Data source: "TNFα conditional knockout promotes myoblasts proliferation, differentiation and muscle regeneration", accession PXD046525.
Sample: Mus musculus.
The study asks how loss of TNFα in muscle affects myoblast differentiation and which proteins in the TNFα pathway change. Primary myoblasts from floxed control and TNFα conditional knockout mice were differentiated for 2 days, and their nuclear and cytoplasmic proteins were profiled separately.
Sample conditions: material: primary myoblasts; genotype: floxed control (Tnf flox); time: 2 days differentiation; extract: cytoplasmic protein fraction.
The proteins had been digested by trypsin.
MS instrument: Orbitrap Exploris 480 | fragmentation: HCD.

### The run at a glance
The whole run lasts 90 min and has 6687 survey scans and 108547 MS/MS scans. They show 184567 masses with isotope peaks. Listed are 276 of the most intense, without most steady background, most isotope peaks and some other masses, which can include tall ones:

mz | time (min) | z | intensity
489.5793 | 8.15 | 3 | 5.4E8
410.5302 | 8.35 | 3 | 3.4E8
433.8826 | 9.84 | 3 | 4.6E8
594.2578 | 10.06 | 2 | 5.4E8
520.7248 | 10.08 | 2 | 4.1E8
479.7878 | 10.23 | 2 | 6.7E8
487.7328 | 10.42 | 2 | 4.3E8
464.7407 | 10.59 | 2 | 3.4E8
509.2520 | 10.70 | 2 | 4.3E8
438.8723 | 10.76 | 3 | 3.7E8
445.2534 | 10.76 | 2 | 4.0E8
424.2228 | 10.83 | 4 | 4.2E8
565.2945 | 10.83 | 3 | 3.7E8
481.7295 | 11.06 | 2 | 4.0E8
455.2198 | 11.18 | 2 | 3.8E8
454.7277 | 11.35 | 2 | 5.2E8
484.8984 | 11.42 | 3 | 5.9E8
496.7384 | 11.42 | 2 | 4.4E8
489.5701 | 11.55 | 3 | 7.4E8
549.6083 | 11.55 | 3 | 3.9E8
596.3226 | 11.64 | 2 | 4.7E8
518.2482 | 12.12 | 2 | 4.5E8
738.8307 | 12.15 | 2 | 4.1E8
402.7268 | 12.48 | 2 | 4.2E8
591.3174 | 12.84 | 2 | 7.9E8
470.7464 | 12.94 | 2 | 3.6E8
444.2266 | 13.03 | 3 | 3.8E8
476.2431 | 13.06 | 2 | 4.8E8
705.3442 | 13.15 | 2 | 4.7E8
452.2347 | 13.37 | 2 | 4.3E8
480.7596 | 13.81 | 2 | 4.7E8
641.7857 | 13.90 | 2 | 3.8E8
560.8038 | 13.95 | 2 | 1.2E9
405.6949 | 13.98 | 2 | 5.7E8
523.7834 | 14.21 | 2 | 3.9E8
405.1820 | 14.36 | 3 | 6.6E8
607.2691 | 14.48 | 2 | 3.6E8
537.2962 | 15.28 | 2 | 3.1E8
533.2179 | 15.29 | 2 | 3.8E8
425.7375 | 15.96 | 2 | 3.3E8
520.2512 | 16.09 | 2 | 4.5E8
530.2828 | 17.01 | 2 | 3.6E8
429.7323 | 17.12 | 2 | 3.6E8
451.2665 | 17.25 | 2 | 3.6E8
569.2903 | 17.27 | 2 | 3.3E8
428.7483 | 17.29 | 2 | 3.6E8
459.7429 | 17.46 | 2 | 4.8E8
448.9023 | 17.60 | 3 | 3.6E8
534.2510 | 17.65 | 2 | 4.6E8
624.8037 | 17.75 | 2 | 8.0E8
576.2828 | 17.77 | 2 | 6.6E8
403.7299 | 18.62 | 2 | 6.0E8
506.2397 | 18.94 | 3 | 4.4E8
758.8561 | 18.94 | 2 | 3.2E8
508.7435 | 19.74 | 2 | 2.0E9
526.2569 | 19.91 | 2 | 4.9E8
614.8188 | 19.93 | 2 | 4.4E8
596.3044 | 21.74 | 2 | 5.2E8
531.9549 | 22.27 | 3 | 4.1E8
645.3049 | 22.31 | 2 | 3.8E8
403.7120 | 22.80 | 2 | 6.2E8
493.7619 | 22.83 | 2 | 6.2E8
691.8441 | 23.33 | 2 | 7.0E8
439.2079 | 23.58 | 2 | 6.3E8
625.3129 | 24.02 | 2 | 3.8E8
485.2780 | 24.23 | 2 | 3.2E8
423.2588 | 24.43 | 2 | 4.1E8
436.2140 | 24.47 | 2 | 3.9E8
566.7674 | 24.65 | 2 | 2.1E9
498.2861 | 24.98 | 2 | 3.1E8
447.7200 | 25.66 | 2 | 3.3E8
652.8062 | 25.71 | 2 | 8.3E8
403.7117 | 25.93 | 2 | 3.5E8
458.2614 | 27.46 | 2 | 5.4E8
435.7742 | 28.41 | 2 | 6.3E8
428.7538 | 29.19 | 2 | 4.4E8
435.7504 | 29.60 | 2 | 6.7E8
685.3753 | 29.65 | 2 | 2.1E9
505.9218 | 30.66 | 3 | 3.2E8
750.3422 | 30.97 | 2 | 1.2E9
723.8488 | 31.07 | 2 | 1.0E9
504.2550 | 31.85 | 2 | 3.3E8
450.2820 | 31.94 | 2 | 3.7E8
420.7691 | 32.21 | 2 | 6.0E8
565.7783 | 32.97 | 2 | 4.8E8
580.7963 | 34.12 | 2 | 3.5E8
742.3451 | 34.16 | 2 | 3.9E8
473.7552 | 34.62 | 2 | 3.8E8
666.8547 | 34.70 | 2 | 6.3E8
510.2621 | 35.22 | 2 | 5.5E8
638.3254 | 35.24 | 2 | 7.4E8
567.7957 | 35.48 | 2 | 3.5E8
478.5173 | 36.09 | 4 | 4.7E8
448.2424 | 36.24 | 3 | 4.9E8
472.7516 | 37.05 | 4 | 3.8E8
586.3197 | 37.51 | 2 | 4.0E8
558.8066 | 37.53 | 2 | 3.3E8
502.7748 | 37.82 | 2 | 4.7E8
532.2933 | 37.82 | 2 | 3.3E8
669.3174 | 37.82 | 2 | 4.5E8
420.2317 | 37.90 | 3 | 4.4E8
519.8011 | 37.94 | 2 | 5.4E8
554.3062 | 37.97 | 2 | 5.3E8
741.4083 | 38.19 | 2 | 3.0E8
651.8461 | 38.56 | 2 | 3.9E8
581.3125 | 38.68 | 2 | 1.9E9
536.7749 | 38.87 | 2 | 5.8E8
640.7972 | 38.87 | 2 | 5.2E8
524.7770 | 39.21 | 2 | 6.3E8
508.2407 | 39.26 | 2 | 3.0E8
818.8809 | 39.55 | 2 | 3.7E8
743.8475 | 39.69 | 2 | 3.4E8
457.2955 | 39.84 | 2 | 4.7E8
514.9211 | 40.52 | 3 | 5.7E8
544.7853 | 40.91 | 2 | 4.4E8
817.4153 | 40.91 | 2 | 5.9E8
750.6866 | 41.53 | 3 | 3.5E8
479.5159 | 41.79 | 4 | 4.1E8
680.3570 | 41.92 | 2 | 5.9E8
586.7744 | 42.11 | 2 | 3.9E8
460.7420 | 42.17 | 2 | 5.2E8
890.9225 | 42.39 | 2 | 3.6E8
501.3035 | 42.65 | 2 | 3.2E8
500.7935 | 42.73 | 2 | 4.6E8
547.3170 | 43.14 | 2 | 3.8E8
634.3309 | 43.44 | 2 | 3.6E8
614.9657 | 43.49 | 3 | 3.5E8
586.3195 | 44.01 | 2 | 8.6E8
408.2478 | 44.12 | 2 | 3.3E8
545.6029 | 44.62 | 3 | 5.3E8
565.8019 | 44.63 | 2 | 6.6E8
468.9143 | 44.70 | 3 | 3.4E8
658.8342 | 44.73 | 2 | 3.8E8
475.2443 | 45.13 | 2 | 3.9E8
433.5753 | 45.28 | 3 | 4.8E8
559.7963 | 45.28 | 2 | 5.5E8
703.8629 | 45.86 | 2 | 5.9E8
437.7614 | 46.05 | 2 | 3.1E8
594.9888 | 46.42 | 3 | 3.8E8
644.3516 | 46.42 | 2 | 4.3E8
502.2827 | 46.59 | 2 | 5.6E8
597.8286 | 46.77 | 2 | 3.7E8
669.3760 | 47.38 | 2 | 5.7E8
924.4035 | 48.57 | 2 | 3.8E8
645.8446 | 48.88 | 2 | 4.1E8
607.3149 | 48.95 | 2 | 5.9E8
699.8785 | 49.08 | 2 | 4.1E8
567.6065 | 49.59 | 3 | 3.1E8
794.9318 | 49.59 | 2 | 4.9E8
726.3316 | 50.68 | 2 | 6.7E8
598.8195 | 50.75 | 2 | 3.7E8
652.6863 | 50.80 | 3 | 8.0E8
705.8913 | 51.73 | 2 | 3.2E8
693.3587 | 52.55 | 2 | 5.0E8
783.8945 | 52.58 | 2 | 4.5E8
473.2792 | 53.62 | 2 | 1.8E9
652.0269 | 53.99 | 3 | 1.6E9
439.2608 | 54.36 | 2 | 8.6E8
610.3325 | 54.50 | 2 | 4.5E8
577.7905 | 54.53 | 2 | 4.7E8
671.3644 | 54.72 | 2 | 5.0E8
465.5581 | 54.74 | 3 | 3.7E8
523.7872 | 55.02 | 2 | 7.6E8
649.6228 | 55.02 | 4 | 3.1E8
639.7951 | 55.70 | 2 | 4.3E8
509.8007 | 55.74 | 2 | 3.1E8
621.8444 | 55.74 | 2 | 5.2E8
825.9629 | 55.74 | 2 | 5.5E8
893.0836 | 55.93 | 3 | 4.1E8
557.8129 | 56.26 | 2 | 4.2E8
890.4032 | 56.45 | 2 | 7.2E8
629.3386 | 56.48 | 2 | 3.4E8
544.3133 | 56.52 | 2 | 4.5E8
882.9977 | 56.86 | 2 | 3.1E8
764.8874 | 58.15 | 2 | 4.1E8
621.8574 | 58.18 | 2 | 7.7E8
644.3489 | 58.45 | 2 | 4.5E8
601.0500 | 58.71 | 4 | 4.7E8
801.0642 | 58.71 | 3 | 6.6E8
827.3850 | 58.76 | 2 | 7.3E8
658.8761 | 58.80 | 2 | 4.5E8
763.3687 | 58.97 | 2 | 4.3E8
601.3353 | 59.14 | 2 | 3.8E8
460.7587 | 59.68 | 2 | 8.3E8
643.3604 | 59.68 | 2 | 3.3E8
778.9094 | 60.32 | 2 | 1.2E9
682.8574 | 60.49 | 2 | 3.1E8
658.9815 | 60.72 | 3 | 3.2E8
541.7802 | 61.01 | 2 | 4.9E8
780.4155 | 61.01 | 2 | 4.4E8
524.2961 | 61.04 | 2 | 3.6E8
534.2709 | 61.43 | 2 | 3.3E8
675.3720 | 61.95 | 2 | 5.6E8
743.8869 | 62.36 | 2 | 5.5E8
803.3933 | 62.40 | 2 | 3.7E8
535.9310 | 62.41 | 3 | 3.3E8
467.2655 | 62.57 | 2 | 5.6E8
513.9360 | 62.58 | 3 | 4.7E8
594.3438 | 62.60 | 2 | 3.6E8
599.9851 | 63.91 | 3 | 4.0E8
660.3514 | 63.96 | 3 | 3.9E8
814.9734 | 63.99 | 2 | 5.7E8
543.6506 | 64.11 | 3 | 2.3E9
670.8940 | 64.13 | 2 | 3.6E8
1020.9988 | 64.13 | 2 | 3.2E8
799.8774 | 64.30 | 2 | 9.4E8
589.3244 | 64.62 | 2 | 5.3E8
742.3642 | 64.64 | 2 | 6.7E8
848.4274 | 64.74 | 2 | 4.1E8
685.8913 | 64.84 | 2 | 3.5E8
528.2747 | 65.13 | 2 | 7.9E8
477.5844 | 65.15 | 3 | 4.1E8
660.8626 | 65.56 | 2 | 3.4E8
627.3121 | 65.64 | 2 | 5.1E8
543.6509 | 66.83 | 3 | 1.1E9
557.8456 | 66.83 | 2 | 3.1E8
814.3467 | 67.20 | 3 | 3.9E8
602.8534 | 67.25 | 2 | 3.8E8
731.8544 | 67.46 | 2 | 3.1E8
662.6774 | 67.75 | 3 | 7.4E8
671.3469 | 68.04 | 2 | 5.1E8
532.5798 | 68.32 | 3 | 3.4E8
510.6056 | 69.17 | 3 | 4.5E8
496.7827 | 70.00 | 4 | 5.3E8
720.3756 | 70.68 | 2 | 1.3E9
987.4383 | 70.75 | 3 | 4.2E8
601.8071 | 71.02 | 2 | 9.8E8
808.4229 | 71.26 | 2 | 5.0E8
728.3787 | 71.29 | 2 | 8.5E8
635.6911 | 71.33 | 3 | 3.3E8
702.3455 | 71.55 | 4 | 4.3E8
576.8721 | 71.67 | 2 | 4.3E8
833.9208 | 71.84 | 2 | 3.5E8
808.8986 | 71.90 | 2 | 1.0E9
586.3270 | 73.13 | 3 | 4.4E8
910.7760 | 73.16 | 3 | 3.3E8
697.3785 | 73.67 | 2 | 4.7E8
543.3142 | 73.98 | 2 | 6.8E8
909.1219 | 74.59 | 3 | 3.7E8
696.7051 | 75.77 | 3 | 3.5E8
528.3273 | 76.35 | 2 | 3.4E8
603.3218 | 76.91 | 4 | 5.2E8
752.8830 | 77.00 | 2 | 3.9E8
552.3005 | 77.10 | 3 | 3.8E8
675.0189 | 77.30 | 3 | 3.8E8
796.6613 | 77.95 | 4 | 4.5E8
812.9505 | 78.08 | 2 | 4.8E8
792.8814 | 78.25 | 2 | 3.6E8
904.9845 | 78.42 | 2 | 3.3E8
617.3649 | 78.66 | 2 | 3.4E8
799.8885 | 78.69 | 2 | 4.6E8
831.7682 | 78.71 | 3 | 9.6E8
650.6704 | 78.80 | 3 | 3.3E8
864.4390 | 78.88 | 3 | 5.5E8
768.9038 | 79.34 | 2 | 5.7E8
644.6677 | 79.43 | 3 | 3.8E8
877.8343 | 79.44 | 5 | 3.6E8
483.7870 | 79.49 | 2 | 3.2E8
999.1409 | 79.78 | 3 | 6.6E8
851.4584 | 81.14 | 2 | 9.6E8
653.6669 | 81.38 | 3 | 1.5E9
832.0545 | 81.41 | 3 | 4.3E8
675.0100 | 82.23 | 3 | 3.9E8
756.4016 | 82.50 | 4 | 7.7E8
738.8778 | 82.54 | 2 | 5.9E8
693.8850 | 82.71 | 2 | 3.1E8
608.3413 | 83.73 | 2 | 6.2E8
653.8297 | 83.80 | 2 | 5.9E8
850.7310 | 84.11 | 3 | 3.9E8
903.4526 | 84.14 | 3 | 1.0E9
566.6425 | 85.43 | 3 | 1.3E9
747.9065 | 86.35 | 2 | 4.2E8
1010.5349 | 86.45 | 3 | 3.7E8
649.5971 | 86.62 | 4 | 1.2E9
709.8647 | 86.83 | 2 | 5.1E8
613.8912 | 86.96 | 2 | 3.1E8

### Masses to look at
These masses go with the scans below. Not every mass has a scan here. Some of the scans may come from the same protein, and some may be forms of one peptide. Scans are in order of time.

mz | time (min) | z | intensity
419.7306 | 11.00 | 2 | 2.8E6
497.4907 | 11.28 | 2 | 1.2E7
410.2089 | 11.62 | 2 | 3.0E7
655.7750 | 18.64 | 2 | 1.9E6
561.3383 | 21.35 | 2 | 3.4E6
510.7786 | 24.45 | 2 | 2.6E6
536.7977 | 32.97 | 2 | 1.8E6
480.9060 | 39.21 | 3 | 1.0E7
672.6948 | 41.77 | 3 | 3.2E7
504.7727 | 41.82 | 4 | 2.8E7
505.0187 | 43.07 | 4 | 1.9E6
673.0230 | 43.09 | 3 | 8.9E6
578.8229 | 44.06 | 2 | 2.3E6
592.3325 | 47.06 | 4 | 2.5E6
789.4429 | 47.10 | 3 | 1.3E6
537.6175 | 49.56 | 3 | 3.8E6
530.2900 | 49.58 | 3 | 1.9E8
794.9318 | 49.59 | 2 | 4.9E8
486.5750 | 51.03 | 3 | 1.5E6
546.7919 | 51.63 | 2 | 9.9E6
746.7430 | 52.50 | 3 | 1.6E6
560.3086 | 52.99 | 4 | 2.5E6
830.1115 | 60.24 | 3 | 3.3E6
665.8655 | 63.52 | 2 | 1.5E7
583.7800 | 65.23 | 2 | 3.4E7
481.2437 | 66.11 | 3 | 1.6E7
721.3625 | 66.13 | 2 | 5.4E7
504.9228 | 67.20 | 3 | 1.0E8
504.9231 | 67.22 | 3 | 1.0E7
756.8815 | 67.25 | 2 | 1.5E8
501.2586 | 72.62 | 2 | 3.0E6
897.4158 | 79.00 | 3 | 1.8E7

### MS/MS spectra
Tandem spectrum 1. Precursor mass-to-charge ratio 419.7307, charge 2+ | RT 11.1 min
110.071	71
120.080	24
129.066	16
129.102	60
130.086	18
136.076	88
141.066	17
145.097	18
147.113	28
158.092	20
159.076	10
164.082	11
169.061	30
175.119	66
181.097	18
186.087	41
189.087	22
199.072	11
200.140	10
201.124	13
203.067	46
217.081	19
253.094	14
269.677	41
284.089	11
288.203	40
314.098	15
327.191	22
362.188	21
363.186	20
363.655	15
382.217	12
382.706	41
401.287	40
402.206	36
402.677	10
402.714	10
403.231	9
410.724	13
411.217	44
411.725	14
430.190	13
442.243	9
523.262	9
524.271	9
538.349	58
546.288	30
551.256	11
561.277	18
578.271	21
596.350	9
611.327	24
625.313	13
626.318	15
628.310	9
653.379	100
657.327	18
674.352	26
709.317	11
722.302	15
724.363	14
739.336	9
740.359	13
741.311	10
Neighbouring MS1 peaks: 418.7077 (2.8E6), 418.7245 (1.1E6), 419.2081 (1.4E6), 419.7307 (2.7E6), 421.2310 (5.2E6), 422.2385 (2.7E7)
Matched peaks: 110.07 = imm H | 158.09 = a2 | 169.06 = b2-NH3 | 175.12 = y1 | 186.09 = b2 | 253.09 = DH internal | 269.68 = y4++ | 284.09 = b3-NH3 | 288.20 = y2 | 327.19 = y5++ | 382.22 = y6-H2O++ | 382.71 = y6-NH3++ | 401.29 = y3 | 410.72 = prec-H2O++ | 411.22 = prec-NH3++ | 523.26 = a5 | 538.35 = y4 | 551.26 = b5 | 653.38 = y5
Matches:
1. GQDHLLR (almost certain)
From: UDP-N-acetylhexosamine pyrophosphorylase-like protein 1 (Uap1l1, Q3TW96)

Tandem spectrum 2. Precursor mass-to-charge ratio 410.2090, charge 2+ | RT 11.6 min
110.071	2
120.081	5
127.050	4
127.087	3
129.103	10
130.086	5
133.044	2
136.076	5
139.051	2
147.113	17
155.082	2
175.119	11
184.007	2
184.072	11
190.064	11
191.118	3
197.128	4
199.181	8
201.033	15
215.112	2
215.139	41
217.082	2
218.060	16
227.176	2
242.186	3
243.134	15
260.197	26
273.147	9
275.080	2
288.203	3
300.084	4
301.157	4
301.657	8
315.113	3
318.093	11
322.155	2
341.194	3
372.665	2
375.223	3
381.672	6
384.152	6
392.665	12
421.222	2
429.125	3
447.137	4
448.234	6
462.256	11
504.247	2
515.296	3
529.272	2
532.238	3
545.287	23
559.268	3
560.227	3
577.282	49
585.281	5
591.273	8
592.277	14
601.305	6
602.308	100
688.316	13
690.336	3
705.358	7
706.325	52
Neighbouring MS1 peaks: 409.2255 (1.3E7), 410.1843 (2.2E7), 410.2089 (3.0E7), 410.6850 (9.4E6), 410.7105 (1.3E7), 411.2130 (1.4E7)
Matched peaks: 129.10 = y1-H2O | 130.09 = y1-NH3 | 147.11 = y1 | 215.14 = a2 | 242.19 = y2-H2O | 243.13 = b2 | 260.20 = y2 | 300.08 = DSD-H2O internal | 318.09 = DSD internal | 375.22 = y3 | 447.14 = EDSD internal | 462.26 = y4 | 559.27 = y5-H2O | 577.28 = y5 | 688.32 = y6-H2O | 706.33 = y6
Matches:
1. LEDSDLK (almost certain)
From: Endoplasmic reticulum chaperone BiP (Hspa5, P20029)

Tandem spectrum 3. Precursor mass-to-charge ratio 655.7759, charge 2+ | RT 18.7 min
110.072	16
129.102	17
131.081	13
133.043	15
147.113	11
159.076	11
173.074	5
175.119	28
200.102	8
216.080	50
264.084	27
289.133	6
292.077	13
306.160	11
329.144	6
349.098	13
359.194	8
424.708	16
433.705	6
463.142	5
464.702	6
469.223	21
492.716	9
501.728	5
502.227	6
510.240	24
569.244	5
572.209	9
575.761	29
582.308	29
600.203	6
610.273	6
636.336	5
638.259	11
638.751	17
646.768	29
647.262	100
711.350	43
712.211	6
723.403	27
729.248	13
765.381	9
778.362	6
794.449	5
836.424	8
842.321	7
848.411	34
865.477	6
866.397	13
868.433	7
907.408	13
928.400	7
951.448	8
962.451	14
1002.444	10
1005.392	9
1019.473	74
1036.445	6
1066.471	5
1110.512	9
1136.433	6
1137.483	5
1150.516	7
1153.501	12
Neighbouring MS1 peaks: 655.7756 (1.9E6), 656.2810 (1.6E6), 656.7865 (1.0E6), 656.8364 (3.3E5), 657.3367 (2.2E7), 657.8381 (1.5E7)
Matched peaks: nothing assigned
Matches: unknown

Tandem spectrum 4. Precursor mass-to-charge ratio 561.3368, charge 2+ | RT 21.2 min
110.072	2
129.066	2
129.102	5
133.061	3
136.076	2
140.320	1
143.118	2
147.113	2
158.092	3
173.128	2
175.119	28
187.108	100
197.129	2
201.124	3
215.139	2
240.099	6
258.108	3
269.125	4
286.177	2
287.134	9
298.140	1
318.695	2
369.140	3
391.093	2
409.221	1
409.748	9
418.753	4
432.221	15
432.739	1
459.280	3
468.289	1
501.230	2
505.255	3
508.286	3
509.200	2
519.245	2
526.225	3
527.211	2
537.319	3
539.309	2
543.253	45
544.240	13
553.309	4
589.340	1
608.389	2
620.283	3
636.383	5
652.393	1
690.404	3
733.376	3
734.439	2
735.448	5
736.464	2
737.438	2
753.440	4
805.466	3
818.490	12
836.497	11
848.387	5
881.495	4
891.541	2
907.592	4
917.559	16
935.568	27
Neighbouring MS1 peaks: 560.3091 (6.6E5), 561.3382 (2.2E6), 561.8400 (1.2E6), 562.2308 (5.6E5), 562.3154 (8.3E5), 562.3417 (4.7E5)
Matched peaks: 110.07 = imm H | 173.13 = VT-CO internal | 187.11 = y2 | 197.13 = VP internal | 201.12 = VT internal | 286.18 = y3 | 318.70 = b6++ | 409.22 = VTHA internal | 409.75 = b8-H2O++ | 418.75 = b8++ | 459.28 = b9-H2O++ | 468.29 = b9++ | 537.32 = b5 | 608.39 = a6 | 636.38 = b6 | 735.45 = b7 | 818.49 = b8-H2O | 836.50 = b8 | 917.56 = b9-H2O | 935.57 = b9
Matches:
1. KVTHAVVTVPA (almost certain)
From: Endoplasmic reticulum chaperone BiP (Hspa5, P20029)

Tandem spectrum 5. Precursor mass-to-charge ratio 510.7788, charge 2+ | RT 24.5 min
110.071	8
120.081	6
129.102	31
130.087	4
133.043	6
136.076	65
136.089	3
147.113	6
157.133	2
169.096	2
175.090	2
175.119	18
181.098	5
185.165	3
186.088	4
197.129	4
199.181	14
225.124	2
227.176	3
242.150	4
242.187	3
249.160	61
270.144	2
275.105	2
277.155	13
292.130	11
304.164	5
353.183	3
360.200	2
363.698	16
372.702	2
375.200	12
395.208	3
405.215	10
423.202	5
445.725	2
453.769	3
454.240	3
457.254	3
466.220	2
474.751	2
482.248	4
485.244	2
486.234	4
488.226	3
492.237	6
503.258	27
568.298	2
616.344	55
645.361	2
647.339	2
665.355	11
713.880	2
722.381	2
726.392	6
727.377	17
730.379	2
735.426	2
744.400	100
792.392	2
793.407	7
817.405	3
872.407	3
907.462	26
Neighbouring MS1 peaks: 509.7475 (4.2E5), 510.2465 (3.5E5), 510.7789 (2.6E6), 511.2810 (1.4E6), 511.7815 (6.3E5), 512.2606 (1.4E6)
Matched peaks: 136.08 = imm Y | 175.12 = y1 | 242.15 = QL internal | 249.16 = a2 | 277.16 = b2 | 292.13 = YQ internal | 304.16 = y2 | 363.70 = y6-H2O++ | 372.70 = y6++ | 375.20 = y3 | 405.22 = b3 | 445.73 = y7-NH3++ | 454.24 = y7++ | 485.24 = y4-H2O | 486.23 = y4-NH3 | 503.26 = y4 | 616.34 = y5 | 726.39 = y6-H2O | 727.38 = y6-NH3 | 744.40 = y6 | 907.46 = y7
Matches:
1. LYQLQAER (almost certain)
From: UDP-N-acetylhexosamine pyrophosphorylase-like protein 1 (Uap1l1, Q3TW96)

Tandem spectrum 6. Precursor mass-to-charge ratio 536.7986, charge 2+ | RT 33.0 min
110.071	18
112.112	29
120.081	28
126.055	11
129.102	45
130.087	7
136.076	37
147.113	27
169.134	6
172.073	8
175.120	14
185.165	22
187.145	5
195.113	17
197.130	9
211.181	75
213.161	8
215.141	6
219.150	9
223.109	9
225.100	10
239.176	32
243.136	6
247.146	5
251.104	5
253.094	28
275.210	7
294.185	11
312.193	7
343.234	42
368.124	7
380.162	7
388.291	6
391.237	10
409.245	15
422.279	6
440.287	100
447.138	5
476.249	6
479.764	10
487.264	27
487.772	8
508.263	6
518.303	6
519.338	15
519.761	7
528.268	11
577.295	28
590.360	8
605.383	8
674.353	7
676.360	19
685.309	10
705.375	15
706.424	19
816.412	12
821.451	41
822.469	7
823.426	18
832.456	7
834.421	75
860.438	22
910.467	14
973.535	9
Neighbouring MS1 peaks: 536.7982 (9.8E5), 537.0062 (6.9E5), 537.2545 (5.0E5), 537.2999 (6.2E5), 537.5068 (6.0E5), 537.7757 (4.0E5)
Matched peaks: nothing assigned
Matches: no reliable match

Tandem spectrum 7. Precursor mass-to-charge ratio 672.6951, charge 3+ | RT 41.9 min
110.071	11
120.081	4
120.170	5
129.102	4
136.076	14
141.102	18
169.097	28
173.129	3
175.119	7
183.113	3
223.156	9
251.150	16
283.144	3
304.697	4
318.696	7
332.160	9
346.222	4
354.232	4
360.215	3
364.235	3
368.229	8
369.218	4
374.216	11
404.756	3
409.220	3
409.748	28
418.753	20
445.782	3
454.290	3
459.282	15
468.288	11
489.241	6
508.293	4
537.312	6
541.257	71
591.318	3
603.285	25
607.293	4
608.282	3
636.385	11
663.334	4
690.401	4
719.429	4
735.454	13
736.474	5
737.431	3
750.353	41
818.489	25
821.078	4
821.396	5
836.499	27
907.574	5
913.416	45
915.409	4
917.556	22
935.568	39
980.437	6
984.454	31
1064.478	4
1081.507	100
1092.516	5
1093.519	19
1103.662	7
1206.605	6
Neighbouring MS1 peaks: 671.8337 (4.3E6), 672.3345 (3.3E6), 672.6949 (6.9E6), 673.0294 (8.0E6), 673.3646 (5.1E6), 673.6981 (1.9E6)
Against scan 4, the neutral mass is about 894.40 Da heavier. Recurring here: scan 4's b5, b6, b6++, b7, b8, b8++, b9 and b9++. Moved by the same mass: scan 4's y2 to 1081.51 (y9 here).
Matched peaks: 110.07 = imm H | 120.08 = imm F | 136.08 = imm Y | 141.10 = PA-CO internal | 169.10 = PA internal | 175.12 = y1 | 318.70 = b6++ | 332.16 = PAY internal | 368.23 = b7++ | 374.22 = y3 | 409.22 = VTHA internal | 409.75 = b8-H2O++ | 418.75 = b8++ | 459.28 = b9-H2O++ | 468.29 = b9++ | 489.24 = y4 | 537.31 = b5 | 541.26 = y9++ | 603.29 = y5 | 636.39 = b6 | 735.45 = b7 | 750.35 = y6 | 818.49 = b8-H2O | 836.50 = b8 | 907.57 = a9 | 913.42 = y7 | 917.56 = b9-H2O | 935.57 = b9 | 984.45 = y8 | 1064.48 = y9-NH3 | 1081.51 = y9 | 1103.66 = b11
Matches:
1. KVTHAVVTVPAYFNDAQR (almost certain)
From: Endoplasmic reticulum chaperone BiP (Hspa5, P20029)

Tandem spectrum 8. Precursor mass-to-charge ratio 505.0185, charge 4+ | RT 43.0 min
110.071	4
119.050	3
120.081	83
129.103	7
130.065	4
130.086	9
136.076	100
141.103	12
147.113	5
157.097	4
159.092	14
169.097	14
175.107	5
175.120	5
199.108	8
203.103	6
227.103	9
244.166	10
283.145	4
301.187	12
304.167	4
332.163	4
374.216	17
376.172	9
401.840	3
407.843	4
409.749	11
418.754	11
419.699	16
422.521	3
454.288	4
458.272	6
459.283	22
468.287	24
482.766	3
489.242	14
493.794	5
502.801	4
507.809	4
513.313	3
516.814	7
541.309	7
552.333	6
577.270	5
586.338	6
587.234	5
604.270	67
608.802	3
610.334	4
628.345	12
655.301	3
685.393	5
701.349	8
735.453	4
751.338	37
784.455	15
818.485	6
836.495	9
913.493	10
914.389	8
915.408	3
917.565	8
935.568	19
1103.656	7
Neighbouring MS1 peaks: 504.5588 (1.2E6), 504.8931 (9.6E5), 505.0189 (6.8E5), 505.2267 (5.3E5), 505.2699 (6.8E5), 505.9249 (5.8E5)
Against scan 7, this peptide measures about 0.98 Da heavier. The peaks in common include scan 7's b8, b8++, b9, b9++, b11, y1, y3 and y4. Shifted by that mass: scan 7's y5 to 604.27, y6 to 751.34.
Matched peaks: 110.07 = imm H | 120.08 = imm F | 136.08 = imm Y | 141.10 = PA-CO internal | 169.10 = PA internal | 175.12 = y1 | 332.16 = PAY internal | 374.22 = y3 | 376.17 = y6++ | 409.75 = b8-H2O++ | 418.75 = b8++ | 459.28 = b9-H2O++ | 468.29 = b9++ | 489.24 = y4 | 507.81 = b10-H2O++ | 516.81 = b10++ | 552.33 = b11++ | 604.27 = y5 | 735.45 = b7 | 751.34 = y6 | 818.49 = b8-H2O | 836.50 = b8 | 917.57 = b9-H2O | 935.57 = b9 | 1103.66 = b11
Matches:
1. KVTHAVVTVPAYFN(deam)DAQR (almost certain)
From: Endoplasmic reticulum chaperone BiP (Hspa5, P20029)

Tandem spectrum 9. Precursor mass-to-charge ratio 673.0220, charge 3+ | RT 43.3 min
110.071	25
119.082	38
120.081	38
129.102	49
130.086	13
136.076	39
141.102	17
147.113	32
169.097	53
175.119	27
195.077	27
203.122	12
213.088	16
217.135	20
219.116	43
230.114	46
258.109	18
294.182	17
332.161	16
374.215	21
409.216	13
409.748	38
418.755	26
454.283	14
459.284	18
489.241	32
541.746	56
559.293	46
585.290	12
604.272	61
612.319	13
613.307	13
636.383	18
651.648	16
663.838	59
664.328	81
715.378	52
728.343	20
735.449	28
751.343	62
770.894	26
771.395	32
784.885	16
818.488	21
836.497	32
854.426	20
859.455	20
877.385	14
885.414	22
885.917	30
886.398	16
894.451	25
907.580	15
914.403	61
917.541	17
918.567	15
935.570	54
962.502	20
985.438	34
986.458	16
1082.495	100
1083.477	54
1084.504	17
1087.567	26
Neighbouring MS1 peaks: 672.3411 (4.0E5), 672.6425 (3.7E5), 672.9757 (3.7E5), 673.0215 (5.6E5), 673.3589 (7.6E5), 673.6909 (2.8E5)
Same neutral mass as scan 8, in a different charge state and at about the same time. Recurring here: that scan's b8, b8++, b9, y1, y3, y4, y5 and y6.
Matched peaks: 110.07 = imm H | 120.08 = imm F | 136.08 = imm Y | 141.10 = PA-CO internal | 169.10 = PA internal | 175.12 = y1 | 332.16 = PAY internal | 374.22 = y3 | 409.22 = VTHA internal | 409.75 = b8-H2O++ | 418.76 = b8++ | 459.28 = b9-H2O++ | 489.24 = y4 | 541.75 = y9++ | 604.27 = y5 | 636.38 = b6 | 735.45 = b7 | 751.34 = y6 | 818.49 = b8-H2O | 836.50 = b8 | 914.40 = y7 | 935.57 = b9 | 985.44 = y8 | 1082.50 = y9
Matches:
1. KVTHAVVTVPAYFN(deam)DAQR (almost certain)
From: Endoplasmic reticulum chaperone BiP (Hspa5, P20029)

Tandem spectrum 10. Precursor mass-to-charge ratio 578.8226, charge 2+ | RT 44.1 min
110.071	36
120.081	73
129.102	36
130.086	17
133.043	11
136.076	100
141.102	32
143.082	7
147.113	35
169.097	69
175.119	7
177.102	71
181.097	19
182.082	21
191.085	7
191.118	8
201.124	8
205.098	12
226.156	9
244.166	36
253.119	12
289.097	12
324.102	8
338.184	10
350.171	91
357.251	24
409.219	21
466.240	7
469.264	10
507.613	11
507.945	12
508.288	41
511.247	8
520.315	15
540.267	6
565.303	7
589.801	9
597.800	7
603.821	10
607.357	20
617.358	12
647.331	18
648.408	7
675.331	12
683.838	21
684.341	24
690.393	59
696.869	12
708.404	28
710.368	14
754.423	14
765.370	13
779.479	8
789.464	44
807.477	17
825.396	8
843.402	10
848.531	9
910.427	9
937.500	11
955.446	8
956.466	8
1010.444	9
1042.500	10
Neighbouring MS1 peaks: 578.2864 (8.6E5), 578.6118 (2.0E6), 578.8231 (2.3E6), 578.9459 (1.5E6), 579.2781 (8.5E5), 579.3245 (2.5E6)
Matched peaks: 110.07 = imm H | 136.08 = imm Y | 182.08 = y1 | 201.12 = b2 | 253.12 = y2 | 338.18 = b3 | 350.17 = y3 | 409.22 = b4 | 508.29 = b5 | 607.36 = b6 | 690.39 = b7-H2O | 708.40 = b7 | 779.48 = a8 | 789.46 = b8-H2O | 807.48 = b8
Matches:
1. VTHAVVTVPAY (almost certain)
From: Endoplasmic reticulum chaperone BiP (Hspa5, P20029)

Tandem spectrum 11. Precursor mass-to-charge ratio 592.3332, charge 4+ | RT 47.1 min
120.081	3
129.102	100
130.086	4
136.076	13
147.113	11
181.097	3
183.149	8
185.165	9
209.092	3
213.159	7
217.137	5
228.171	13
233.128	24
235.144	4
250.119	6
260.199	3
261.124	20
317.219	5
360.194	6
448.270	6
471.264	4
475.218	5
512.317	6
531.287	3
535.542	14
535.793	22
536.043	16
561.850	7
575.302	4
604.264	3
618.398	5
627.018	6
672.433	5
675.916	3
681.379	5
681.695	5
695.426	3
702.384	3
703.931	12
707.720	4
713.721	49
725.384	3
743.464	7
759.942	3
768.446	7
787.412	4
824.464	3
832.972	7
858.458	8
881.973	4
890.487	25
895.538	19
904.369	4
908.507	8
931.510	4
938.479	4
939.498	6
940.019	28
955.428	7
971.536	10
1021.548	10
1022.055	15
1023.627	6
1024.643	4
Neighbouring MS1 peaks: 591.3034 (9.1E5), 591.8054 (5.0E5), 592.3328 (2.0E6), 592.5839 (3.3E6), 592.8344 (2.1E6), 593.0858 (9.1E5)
Matched peaks: 129.10 = y1-H2O | 130.09 = y1-NH3 | 136.08 = imm Y | 147.11 = y1 | 185.17 = LV-CO internal | 213.16 = LV internal | 228.17 = b2 | 233.13 = PY-CO internal | 260.20 = y2 | 261.12 = PY internal | 317.22 = y3 | 360.19 = VPY internal | 448.27 = y8++ | 471.26 = b4-NH3 | 475.22 = PYVD internal | 512.32 = y9++ | 535.54 = y19++++ | 535.79 = y19++++ 13C | 536.04 = y19++++ 13C2 | 561.85 = y10++ | 604.26 = PYVDE internal | 618.40 = y11++ | 627.02 = y17+++ | 681.38 = y18+++ | 695.43 = y13-NH3++ | 702.38 = b6 | 703.93 = y13++ | 713.72 = y19+++ | 759.94 = y14-NH3++ | 768.45 = y14++ | 824.46 = y15-NH3++ | 832.97 = y15++ | 881.97 = y16-NH3++ | 890.49 = y16++ | 895.54 = y8 | 931.51 = y17-NH3++ | 940.02 = y17++ | 1021.55 = y18++ | 1022.06 = y18++ 13C | 1023.63 = y9
Matches:
1. KVPYVDEEGNLVKPLRPN(deam)GIK (highly likely)
From: UDP-N-acetylhexosamine pyrophosphorylase-like protein 1 (Uap1l1, Q3TW96)

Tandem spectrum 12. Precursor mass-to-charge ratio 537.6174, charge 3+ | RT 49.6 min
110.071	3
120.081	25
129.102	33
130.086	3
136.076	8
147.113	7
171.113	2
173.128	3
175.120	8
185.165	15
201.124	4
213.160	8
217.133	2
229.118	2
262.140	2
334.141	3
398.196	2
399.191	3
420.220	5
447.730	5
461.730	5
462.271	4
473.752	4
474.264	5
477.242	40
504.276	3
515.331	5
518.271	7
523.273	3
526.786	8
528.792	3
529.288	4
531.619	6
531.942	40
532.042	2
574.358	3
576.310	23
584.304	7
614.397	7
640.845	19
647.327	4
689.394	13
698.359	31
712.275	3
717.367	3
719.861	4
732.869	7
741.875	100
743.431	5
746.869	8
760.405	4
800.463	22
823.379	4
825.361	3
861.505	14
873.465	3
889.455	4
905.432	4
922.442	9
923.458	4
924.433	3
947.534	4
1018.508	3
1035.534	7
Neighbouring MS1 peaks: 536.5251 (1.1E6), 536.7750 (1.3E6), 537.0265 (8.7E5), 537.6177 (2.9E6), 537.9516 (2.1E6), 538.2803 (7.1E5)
Matched peaks: 175.12 = y1 | 185.17 = IV-CO internal | 201.12 = DI-CO internal | 213.16 = IV internal | 229.12 = DI internal | 420.22 = y4 | 461.73 = b8++ | 477.24 = y5 | 518.27 = b9++ | 526.79 = y10++ | 531.62 = prec-H2O+++ | 531.94 = prec-NH3+++ | 576.31 = y6 | 584.30 = y11++ | 640.85 = y12++ | 689.39 = y7 | 698.36 = y13++ | 732.87 = y14-H2O++ | 741.88 = y14++ | 823.38 = b7 | 905.43 = b8-NH3 | 922.44 = b8 | 1018.51 = b9-NH3 | 1035.53 = b9
Matches:
1. KSDIDEIVLVGGSTR with a sodium ion in place of a proton (+21.982 Da) (unlocalised) (highly likely)
From: Endoplasmic reticulum chaperone BiP (Hspa5, P20029)

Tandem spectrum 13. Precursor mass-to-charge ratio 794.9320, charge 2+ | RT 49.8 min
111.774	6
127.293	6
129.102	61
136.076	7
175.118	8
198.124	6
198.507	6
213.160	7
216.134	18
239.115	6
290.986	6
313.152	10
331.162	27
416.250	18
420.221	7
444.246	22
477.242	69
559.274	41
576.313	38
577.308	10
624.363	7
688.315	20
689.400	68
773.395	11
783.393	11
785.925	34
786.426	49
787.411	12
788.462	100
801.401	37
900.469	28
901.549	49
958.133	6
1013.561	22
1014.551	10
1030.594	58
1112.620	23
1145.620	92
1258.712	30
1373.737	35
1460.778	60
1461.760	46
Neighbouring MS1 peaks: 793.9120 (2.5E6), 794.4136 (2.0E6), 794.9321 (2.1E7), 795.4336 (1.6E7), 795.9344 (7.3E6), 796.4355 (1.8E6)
Compared with scan 12, this peptide measures about 21.98 Da lighter. Shared peaks include that scan's y1, y4, y5, y6 and y7. Moved by the same mass: scan 12's b7 to 801.40, b8 to 900.47, b9 to 1013.56.
Matched peaks: 175.12 = y1 | 198.12 = b2-H2O | 213.16 = IV internal | 216.13 = b2 | 313.15 = b3-H2O | 331.16 = b3 | 416.25 = a4 | 420.22 = y4 | 444.25 = b4 | 477.24 = y5 | 559.27 = b5 | 576.31 = y6 | 688.32 = b6 | 689.40 = y7 | 783.39 = b7-H2O | 785.93 = prec-H2O++ | 786.43 = prec-NH3++ | 788.46 = y8 | 801.40 = b7 | 900.47 = b8 | 901.55 = y9 | 1013.56 = b9 | 1030.59 = y10 | 1112.62 = b10 | 1145.62 = y11 | 1258.71 = y12 | 1373.74 = y13 | 1460.78 = y14
Matches:
1. KSDIDEIVLVGGSTR (almost certain)
From: Endoplasmic reticulum chaperone BiP (Hspa5, P20029)

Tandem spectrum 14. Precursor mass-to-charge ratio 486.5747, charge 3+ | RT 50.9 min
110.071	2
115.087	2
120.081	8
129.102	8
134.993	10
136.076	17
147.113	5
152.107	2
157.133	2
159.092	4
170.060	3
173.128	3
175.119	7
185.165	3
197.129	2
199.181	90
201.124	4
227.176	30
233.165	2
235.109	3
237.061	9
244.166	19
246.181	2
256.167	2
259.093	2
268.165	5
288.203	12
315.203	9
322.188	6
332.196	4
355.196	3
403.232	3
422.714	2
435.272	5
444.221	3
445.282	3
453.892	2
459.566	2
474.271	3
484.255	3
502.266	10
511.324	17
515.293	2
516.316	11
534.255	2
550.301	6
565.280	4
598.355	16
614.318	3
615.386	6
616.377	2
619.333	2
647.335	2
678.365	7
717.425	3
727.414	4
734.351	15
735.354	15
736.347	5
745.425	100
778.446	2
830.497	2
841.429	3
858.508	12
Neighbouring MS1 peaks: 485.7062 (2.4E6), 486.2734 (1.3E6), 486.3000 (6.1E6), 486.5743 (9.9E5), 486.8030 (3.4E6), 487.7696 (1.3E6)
Matched peaks: 120.08 = imm F | 175.12 = y1 | 322.19 = y2 | 435.27 = y3 | 534.26 = b4 | 550.30 = y4 | 647.34 = b5
Matches:
1. KFEELNM(ox)DLFR (highly likely)
From: Endoplasmic reticulum chaperone BiP (Hspa5, P20029)

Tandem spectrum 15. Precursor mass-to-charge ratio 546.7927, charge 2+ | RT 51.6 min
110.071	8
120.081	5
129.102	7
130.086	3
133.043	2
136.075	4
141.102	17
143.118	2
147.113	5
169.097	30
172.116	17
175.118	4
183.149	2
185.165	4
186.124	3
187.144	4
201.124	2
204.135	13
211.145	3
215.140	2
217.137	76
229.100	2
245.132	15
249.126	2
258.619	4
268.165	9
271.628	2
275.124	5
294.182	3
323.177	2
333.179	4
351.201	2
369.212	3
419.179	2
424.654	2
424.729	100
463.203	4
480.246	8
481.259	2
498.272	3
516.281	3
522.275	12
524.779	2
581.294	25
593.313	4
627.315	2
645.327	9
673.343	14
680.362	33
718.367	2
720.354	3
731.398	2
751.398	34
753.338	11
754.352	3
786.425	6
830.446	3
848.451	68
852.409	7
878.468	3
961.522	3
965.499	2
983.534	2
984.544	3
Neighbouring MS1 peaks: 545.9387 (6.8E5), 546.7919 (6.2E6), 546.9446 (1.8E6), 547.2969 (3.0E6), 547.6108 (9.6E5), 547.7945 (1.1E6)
Matched peaks: 120.08 = imm F | 129.10 = y1-H2O | 130.09 = y1-NH3 | 141.10 = PA-CO internal | 147.11 = y1 | 169.10 = PA internal | 183.15 = LP-CO internal | 186.12 = y2-H2O | 201.12 = VT internal | 204.14 = y2 | 211.15 = LP internal | 217.14 = a2 | 245.13 = b2 | 268.17 = PAV internal | 333.18 = y3 | 369.21 = PAVT internal | 424.73 = y8++ | 480.25 = y4 | 516.28 = PAVTF internal | 581.29 = y5 | 645.33 = PAVTFE internal | 680.36 = y6 | 751.40 = y7 | 830.45 = y8-H2O | 848.45 = y8
Matches:
1. MLPAVTFEGK (almost certain)
From: UDP-N-acetylhexosamine pyrophosphorylase-like protein 1 (Uap1l1, Q3TW96)

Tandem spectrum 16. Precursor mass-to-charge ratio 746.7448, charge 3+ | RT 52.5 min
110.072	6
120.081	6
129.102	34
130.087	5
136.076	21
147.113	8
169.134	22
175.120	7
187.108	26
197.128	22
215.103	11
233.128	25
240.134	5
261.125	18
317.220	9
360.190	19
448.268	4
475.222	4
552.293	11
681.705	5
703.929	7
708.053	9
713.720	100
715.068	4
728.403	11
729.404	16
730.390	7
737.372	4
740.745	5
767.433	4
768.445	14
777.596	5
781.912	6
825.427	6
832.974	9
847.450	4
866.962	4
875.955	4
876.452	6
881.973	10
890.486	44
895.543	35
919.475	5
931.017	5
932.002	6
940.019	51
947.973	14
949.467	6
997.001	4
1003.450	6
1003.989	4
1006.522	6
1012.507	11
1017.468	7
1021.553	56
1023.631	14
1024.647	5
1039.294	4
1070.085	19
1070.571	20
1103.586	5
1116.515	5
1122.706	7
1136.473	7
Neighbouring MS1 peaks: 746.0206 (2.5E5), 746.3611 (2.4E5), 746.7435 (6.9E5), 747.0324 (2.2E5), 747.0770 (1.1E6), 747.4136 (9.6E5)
Compared with scan 11, this peptide measures about 128.09 Da lighter. Recurring here: scan 11's y9, y13++, y14++, y15++, y16++, y17++, y18++ and y19+++.
Matched peaks: 129.10 = y1-H2O | 130.09 = y1-NH3 | 136.08 = imm Y | 147.11 = y1 | 169.13 = a2 | 187.11 = VD-CO internal | 197.13 = b2 | 215.10 = VD internal | 233.13 = PY-CO internal | 261.13 = PY internal | 317.22 = y3 | 360.19 = b3 | 448.27 = y8++ | 475.22 = PYVD internal | 703.93 = y13++ | 713.72 = y19+++ | 740.75 = prec-H2O+++ | 768.45 = y14++ | 832.97 = y15++ | 881.97 = y16-NH3++ | 890.49 = y16++ | 895.54 = y8 | 931.02 = y17-H2O++ | 940.02 = y17++ | 1003.45 = b9 | 1021.55 = y18++ | 1023.63 = y9 | 1070.09 = y19++ | 1116.52 = b10 | 1122.71 = y10
Matches:
1. VPYVDEEGNLVKPLRPN(deam)GIK (highly likely)
From: UDP-N-acetylhexosamine pyrophosphorylase-like protein 1 (Uap1l1, Q3TW96)

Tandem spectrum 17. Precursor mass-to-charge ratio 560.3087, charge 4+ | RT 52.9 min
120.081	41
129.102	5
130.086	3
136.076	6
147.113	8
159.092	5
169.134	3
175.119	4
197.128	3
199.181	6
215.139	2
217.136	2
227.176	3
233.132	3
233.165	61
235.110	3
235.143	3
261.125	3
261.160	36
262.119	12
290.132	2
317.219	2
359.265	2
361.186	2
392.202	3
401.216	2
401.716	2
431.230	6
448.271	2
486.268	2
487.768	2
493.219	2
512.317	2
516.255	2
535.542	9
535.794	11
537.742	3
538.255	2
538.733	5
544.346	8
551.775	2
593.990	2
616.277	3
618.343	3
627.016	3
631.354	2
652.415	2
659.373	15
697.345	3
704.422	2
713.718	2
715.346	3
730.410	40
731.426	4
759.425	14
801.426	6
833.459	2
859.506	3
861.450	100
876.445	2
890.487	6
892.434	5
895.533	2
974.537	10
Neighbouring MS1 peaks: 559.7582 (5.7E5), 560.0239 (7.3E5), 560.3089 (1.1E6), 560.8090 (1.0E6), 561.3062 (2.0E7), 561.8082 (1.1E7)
Same neutral mass as scan 16, in a different charge state and at about the same time. The peaks in common include scan 16's b2, y1, y3, y8, y8++, y16++ and y19+++.
Matched peaks: 129.10 = y1-H2O | 130.09 = y1-NH3 | 136.08 = imm Y | 147.11 = y1 | 169.13 = a2 | 197.13 = b2 | 317.22 = y3 | 448.27 = y8++ | 512.32 = y9++ | 535.54 = y19++++ | 535.79 = y19++++ 13C | 593.99 = y16+++ | 627.02 = y17+++ | 713.72 = y19+++ | 890.49 = y16++ | 895.53 = y8
Matches:
1. VPYVDEEGNLVKPLRPN(deam)GIK (more likely than not)
From: UDP-N-acetylhexosamine pyrophosphorylase-like protein 1 (Uap1l1, Q3TW96), if the peptide is right

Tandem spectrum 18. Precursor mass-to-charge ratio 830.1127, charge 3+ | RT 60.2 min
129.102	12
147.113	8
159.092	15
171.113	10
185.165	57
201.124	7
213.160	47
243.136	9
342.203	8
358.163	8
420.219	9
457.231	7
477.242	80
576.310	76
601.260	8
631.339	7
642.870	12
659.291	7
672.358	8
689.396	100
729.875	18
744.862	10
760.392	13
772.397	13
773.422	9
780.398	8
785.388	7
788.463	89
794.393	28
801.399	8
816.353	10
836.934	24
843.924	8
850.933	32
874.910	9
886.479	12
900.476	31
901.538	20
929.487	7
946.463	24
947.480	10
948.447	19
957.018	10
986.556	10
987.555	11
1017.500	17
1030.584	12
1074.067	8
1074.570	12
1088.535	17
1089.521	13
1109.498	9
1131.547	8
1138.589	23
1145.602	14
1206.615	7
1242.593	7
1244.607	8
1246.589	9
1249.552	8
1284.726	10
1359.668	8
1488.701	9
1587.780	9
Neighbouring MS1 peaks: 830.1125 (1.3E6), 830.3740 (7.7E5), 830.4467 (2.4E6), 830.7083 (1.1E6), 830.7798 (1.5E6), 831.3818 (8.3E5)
Compared with scan 13, this peptide measures about 899.47 Da heavier. The peaks in common include scan 13's y4, y5, y6, y7, y8, y9 and y10. Moved by the same mass: scan 13's b6 to 1587.78 (b14 here).
Matched peaks: 185.17 = a2 | 213.16 = b2 | 243.14 = LE internal | 342.20 = b3 | 358.16 = LED internal | 420.22 = y4 | 457.23 = b4 | 477.24 = y5 | 576.31 = y6 | 659.29 = b6 | 672.36 = b12++ | 689.40 = y7 | 729.88 = b13++ | 785.39 = b14-H2O++ | 788.46 = y8 | 794.39 = b14++ | 850.93 = b15++ | 900.48 = b8 | 901.54 = y9 | 957.02 = b17++ | 1030.58 = y10 | 1074.07 = y20++ | 1074.57 = y20++ 13C | 1138.59 = y21++ | 1587.78 = b14
Matches:
1. VLEDSDLKKSDIDEIVLVGGSTR (almost certain)
From: Endoplasmic reticulum chaperone BiP (Hspa5, P20029)

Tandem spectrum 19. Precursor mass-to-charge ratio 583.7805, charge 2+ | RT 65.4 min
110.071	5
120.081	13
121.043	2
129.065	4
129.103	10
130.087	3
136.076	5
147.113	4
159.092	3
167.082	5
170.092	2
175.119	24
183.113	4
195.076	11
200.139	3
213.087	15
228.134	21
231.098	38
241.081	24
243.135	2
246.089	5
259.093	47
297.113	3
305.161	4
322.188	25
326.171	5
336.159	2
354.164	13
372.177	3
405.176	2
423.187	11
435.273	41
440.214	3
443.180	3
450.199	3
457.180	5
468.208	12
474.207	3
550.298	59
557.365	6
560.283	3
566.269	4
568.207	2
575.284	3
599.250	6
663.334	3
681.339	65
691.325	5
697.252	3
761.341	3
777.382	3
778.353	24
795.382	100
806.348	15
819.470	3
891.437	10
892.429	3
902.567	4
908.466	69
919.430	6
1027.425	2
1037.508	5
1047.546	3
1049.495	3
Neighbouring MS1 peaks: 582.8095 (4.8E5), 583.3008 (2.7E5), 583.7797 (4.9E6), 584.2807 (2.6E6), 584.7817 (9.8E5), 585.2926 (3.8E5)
Relative to scan 14, the neutral mass is about 291.16 Da lighter. Shared peaks include scan 14's y1, y2, y3 and y4.
Matched peaks: 120.08 = imm F | 175.12 = y1 | 200.14 = LN-CO internal | 228.13 = LN internal | 231.10 = a2 | 241.08 = b2-H2O | 243.14 = EL internal | 246.09 = NM internal | 259.09 = b2 | 305.16 = y2-NH3 | 322.19 = y2 | 354.16 = b3-H2O | 372.18 = b3 | 435.27 = y3 | 468.21 = b4-H2O | 550.30 = y4 | 599.25 = b5-H2O | 663.33 = y5-H2O | 681.34 = y5 | 778.35 = y6-NH3 | 795.38 = y6 | 891.44 = y7-NH3 | 908.47 = y7 | 1037.51 = y8
Matches:
1. EELNMDLFR (almost certain)
From: Endoplasmic reticulum chaperone BiP (Hspa5, P20029)

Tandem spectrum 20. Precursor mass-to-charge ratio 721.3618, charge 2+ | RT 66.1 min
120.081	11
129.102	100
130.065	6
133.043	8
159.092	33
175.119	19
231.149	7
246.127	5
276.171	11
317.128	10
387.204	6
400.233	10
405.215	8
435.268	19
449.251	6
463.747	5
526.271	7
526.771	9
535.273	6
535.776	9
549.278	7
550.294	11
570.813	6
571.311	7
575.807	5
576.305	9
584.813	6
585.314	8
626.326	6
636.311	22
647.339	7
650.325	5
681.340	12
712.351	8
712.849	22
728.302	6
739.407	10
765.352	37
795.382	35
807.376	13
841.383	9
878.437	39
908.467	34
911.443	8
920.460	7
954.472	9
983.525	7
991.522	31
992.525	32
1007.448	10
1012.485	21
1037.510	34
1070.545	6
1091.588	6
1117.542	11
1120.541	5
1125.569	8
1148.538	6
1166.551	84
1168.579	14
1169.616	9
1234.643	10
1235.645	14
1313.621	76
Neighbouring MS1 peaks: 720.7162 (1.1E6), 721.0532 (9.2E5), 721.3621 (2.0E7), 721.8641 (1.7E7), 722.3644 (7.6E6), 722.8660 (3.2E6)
Compared with scan 14, this peptide measures about 15.99 Da lighter. The peaks in common include that scan's b5, y1, y3 and y4.
Matched peaks: 120.08 = imm F | 175.12 = y1 | 276.17 = b2 | 387.20 = b3-H2O | 405.22 = b3 | 435.27 = y3 | 550.29 = y4 | 647.34 = b5 | 681.34 = y5 | 712.35 = prec-H2O++ | 712.85 = prec-NH3++ | 795.38 = y6 | 908.47 = y7 | 1007.45 = b8 | 1037.51 = y8 | 1120.54 = b9 | 1148.54 = y9-H2O | 1166.55 = y9 | 1313.62 = y10
Matches:
1. KFEELNMDLFR (almost certain)
From: Endoplasmic reticulum chaperone BiP (Hspa5, P20029)

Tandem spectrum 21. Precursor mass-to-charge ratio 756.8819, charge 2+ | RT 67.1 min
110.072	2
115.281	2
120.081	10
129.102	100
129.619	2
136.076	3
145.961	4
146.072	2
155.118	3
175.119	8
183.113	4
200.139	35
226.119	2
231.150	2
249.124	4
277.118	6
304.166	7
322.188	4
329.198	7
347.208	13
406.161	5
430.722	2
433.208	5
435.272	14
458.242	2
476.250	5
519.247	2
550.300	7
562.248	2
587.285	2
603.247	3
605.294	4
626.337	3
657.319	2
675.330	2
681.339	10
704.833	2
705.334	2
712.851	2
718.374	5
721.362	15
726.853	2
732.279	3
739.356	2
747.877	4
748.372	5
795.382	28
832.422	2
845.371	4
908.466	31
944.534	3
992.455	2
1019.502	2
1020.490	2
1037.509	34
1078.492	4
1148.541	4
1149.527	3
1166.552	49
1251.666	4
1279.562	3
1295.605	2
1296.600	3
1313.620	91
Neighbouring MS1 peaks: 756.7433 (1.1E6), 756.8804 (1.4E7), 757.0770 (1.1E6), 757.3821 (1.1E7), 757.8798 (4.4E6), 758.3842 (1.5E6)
Against scan 20, the neutral mass is about 71.04 Da heavier. Recurring here: that scan's y3, y4, y5, y6, y7, y8, y9 and y10. Shifted by that mass: that scan's b2 to 347.21 (b3 here), b3 to 476.25 (b4 here), b5 to 718.37 (b6 here), b8 to 1078.49 (b9 here).
Matched peaks: 120.08 = imm F | 175.12 = y1 | 183.11 = b2-NH3 | 200.14 = b2 | 249.12 = FE-CO internal | 277.12 = FE internal | 322.19 = y2 | 329.20 = b3-H2O | 347.21 = b3 | 406.16 = FEE internal | 435.27 = y3 | 458.24 = b4-H2O | 476.25 = b4 | 519.25 = FEEL internal | 550.30 = y4 | 587.29 = b5-H2O | 605.29 = b5 | 657.32 = y10++ | 681.34 = y5 | 712.85 = y11-NH3++ | 718.37 = b6 | 721.36 = y11++ | 747.88 = prec-H2O++ | 748.37 = prec-NH3++ | 795.38 = y6 | 832.42 = b7 | 908.47 = y7 | 1019.50 = y8-H2O | 1020.49 = y8-NH3 | 1037.51 = y8 | 1078.49 = b9 | 1148.54 = y9-H2O | 1149.53 = y9-NH3 | 1166.55 = y9 | 1295.61 = y10-H2O | 1296.60 = y10-NH3 | 1313.62 = y10
Matches:
1. AKFEELNMDLFR (almost certain)
From: Endoplasmic reticulum chaperone BiP (Hspa5, P20029)

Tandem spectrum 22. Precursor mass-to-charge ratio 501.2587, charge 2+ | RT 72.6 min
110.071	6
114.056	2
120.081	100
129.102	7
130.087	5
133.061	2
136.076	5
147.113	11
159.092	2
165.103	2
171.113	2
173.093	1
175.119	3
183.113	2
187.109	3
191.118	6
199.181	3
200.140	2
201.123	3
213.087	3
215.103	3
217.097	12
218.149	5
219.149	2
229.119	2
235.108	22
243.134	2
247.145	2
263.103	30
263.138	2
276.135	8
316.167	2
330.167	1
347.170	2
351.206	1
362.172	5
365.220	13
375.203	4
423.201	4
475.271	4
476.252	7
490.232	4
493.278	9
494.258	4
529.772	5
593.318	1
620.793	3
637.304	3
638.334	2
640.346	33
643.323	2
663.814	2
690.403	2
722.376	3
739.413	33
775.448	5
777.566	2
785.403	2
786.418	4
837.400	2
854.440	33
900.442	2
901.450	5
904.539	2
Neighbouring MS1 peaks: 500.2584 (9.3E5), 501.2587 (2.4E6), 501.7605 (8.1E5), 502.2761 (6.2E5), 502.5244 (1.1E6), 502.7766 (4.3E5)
Matched peaks: 120.08 = imm F | 129.10 = y1-H2O | 130.09 = y1-NH3 | 147.11 = y1 | 187.11 = DV-CO internal | 200.14 = y2-H2O | 201.12 = y2-NH3 | 215.10 = DV internal | 218.15 = y2 | 235.11 = a2 | 247.15 = y4++ | 263.10 = b2 | 276.14 = FQ internal | 347.17 = QFA internal | 362.17 = b3 | 365.22 = y3 | 375.20 = VFQ internal | 423.20 = FQF internal | 476.25 = y4-NH3 | 490.23 = DVFQ internal | 493.28 = y4 | 637.30 = b5 | 640.35 = y5 | 739.41 = y6 | 837.40 = b7-H2O | 854.44 = y7
Matches:
1. FDVFQFAK (almost certain)
From: UDP-N-acetylhexosamine pyrophosphorylase-like protein 1 (Uap1l1, Q3TW96)

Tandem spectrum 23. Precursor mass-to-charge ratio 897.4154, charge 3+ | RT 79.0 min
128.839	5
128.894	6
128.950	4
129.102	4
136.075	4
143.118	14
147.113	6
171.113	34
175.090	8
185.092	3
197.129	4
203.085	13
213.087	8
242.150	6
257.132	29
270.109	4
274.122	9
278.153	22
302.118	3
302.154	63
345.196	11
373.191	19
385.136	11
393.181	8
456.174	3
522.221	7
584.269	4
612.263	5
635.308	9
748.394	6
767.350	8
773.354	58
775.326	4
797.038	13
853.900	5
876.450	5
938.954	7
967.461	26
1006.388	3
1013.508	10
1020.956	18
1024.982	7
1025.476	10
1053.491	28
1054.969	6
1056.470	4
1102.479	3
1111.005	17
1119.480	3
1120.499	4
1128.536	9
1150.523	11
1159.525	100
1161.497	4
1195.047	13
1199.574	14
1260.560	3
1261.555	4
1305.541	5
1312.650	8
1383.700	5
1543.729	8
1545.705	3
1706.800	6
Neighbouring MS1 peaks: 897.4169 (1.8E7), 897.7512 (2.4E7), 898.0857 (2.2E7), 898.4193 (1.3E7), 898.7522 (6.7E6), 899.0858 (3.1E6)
Matched peaks: 129.10 = y1-H2O | 136.08 = imm Y | 143.12 = a2 | 147.11 = y1 | 171.11 = b2 | 175.09 = AM-CO internal | 185.09 = PD-CO internal | 203.09 = AM internal | 213.09 = PD internal | 242.15 = QI internal | 270.11 = PDG internal | 274.12 = AMA internal | 278.15 = y2 | 302.15 = b3 | 345.20 = a4 | 373.19 = b4 | 385.14 = PDGN(deam) internal | 393.18 = y3 | 522.22 = y4 | 635.31 = y5 | 748.39 = y6 | 853.90 = y14++ | 876.45 = y7 | 938.95 = y16++ | 967.46 = y17++ | 1013.51 = y8 | 1024.98 = y18++ | 1025.48 = y18++ 13C | 1053.49 = y19++ | 1102.48 = y20-NH3++ | 1111.01 = y20++ | 1128.54 = y9 | 1150.52 = y21-H2O++ | 1159.53 = y21++ | 1195.05 = y22++ | 1199.57 = y10 | 1260.56 = y23++ | 1312.65 = y11 | 1383.70 = y12 | 1543.73 = y13 | 1706.80 = y14
Matches:
1. VAMAPDGN(deam)GGLYC(cam)ALADHQILEDMK (almost certain)
From: UDP-N-acetylhexosamine pyrophosphorylase-like protein 1 (Uap1l1, Q3TW96)

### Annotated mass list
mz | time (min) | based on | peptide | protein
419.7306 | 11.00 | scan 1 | GQDHLLR | Uap1l1
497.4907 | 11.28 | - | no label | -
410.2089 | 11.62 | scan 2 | LEDSDLK | Hspa5
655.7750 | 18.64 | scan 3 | no label | -
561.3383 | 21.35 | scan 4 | KVTHAVVTVPA | Hspa5
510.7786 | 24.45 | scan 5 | LYQLQAER | Uap1l1
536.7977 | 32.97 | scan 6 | no label | -
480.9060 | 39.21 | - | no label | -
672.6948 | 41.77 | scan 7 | KVTHAVVTVPAYFNDAQR | Hspa5
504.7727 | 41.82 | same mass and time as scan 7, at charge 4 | KVTHAVVTVPAYFNDAQR | Hspa5
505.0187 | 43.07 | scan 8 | KVTHAVVTVPAYFN(deam)DAQR | Hspa5
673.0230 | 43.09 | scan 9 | KVTHAVVTVPAYFN(deam)DAQR | Hspa5
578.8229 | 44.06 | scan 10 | VTHAVVTVPAY | Hspa5
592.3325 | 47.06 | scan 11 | KVPYVDEEGNLVKPLRPN(deam)GIK | Uap1l1
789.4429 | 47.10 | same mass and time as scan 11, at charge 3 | KVPYVDEEGNLVKPLRPN(deam)GIK | Uap1l1
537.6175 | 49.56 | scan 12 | KSDIDEIVLVGGSTR and a sodium ion in place of a proton (+21.982 Da), position not fixed by the fragments | Hspa5
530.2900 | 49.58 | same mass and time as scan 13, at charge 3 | KSDIDEIVLVGGSTR | Hspa5
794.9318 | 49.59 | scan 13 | KSDIDEIVLVGGSTR | Hspa5
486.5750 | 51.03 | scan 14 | KFEELNM(ox)DLFR | Hspa5
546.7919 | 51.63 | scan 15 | MLPAVTFEGK | Uap1l1
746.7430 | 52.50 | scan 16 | VPYVDEEGNLVKPLRPN(deam)GIK | Uap1l1
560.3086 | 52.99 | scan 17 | VPYVDEEGNLVKPLRPN(deam)GIK (uncertain) | Uap1l1, if the peptide is right
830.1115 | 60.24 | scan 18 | VLEDSDLKKSDIDEIVLVGGSTR | Hspa5
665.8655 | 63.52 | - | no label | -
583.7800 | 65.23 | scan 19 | EELNMDLFR | Hspa5
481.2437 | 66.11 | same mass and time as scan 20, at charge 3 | KFEELNMDLFR | Hspa5
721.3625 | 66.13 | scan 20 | KFEELNMDLFR | Hspa5
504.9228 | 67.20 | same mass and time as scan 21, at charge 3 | AKFEELNMDLFR | Hspa5
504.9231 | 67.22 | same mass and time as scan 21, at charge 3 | AKFEELNMDLFR | Hspa5
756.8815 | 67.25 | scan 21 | AKFEELNMDLFR | Hspa5
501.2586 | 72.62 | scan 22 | FDVFQFAK | Uap1l1
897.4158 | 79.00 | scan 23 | VAMAPDGN(deam)GGLYC(cam)ALADHQILEDMK | Uap1l1

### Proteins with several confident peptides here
- Scans 1, 5, 11, 15, 16, 22 and 23: 7 peptides of UDP-N-acetylhexosamine pyrophosphorylase-like protein 1 (Uap1l1, Q3TW96). These scans cover residues 15-21, 138-145, 201-210, 219-243, 360-380 and 386-393 of its 507 residues. Scan 17 may belong here too.
- Scans 2, 4, 7, 8, 9, 10, 12, 13, 14, 18, 19, 20 and 21: 9 peptides of Endoplasmic reticulum chaperone BiP (Hspa5, P20029). These scans cover residues 165-182, 326-337 and 346-368 of its 655 residues.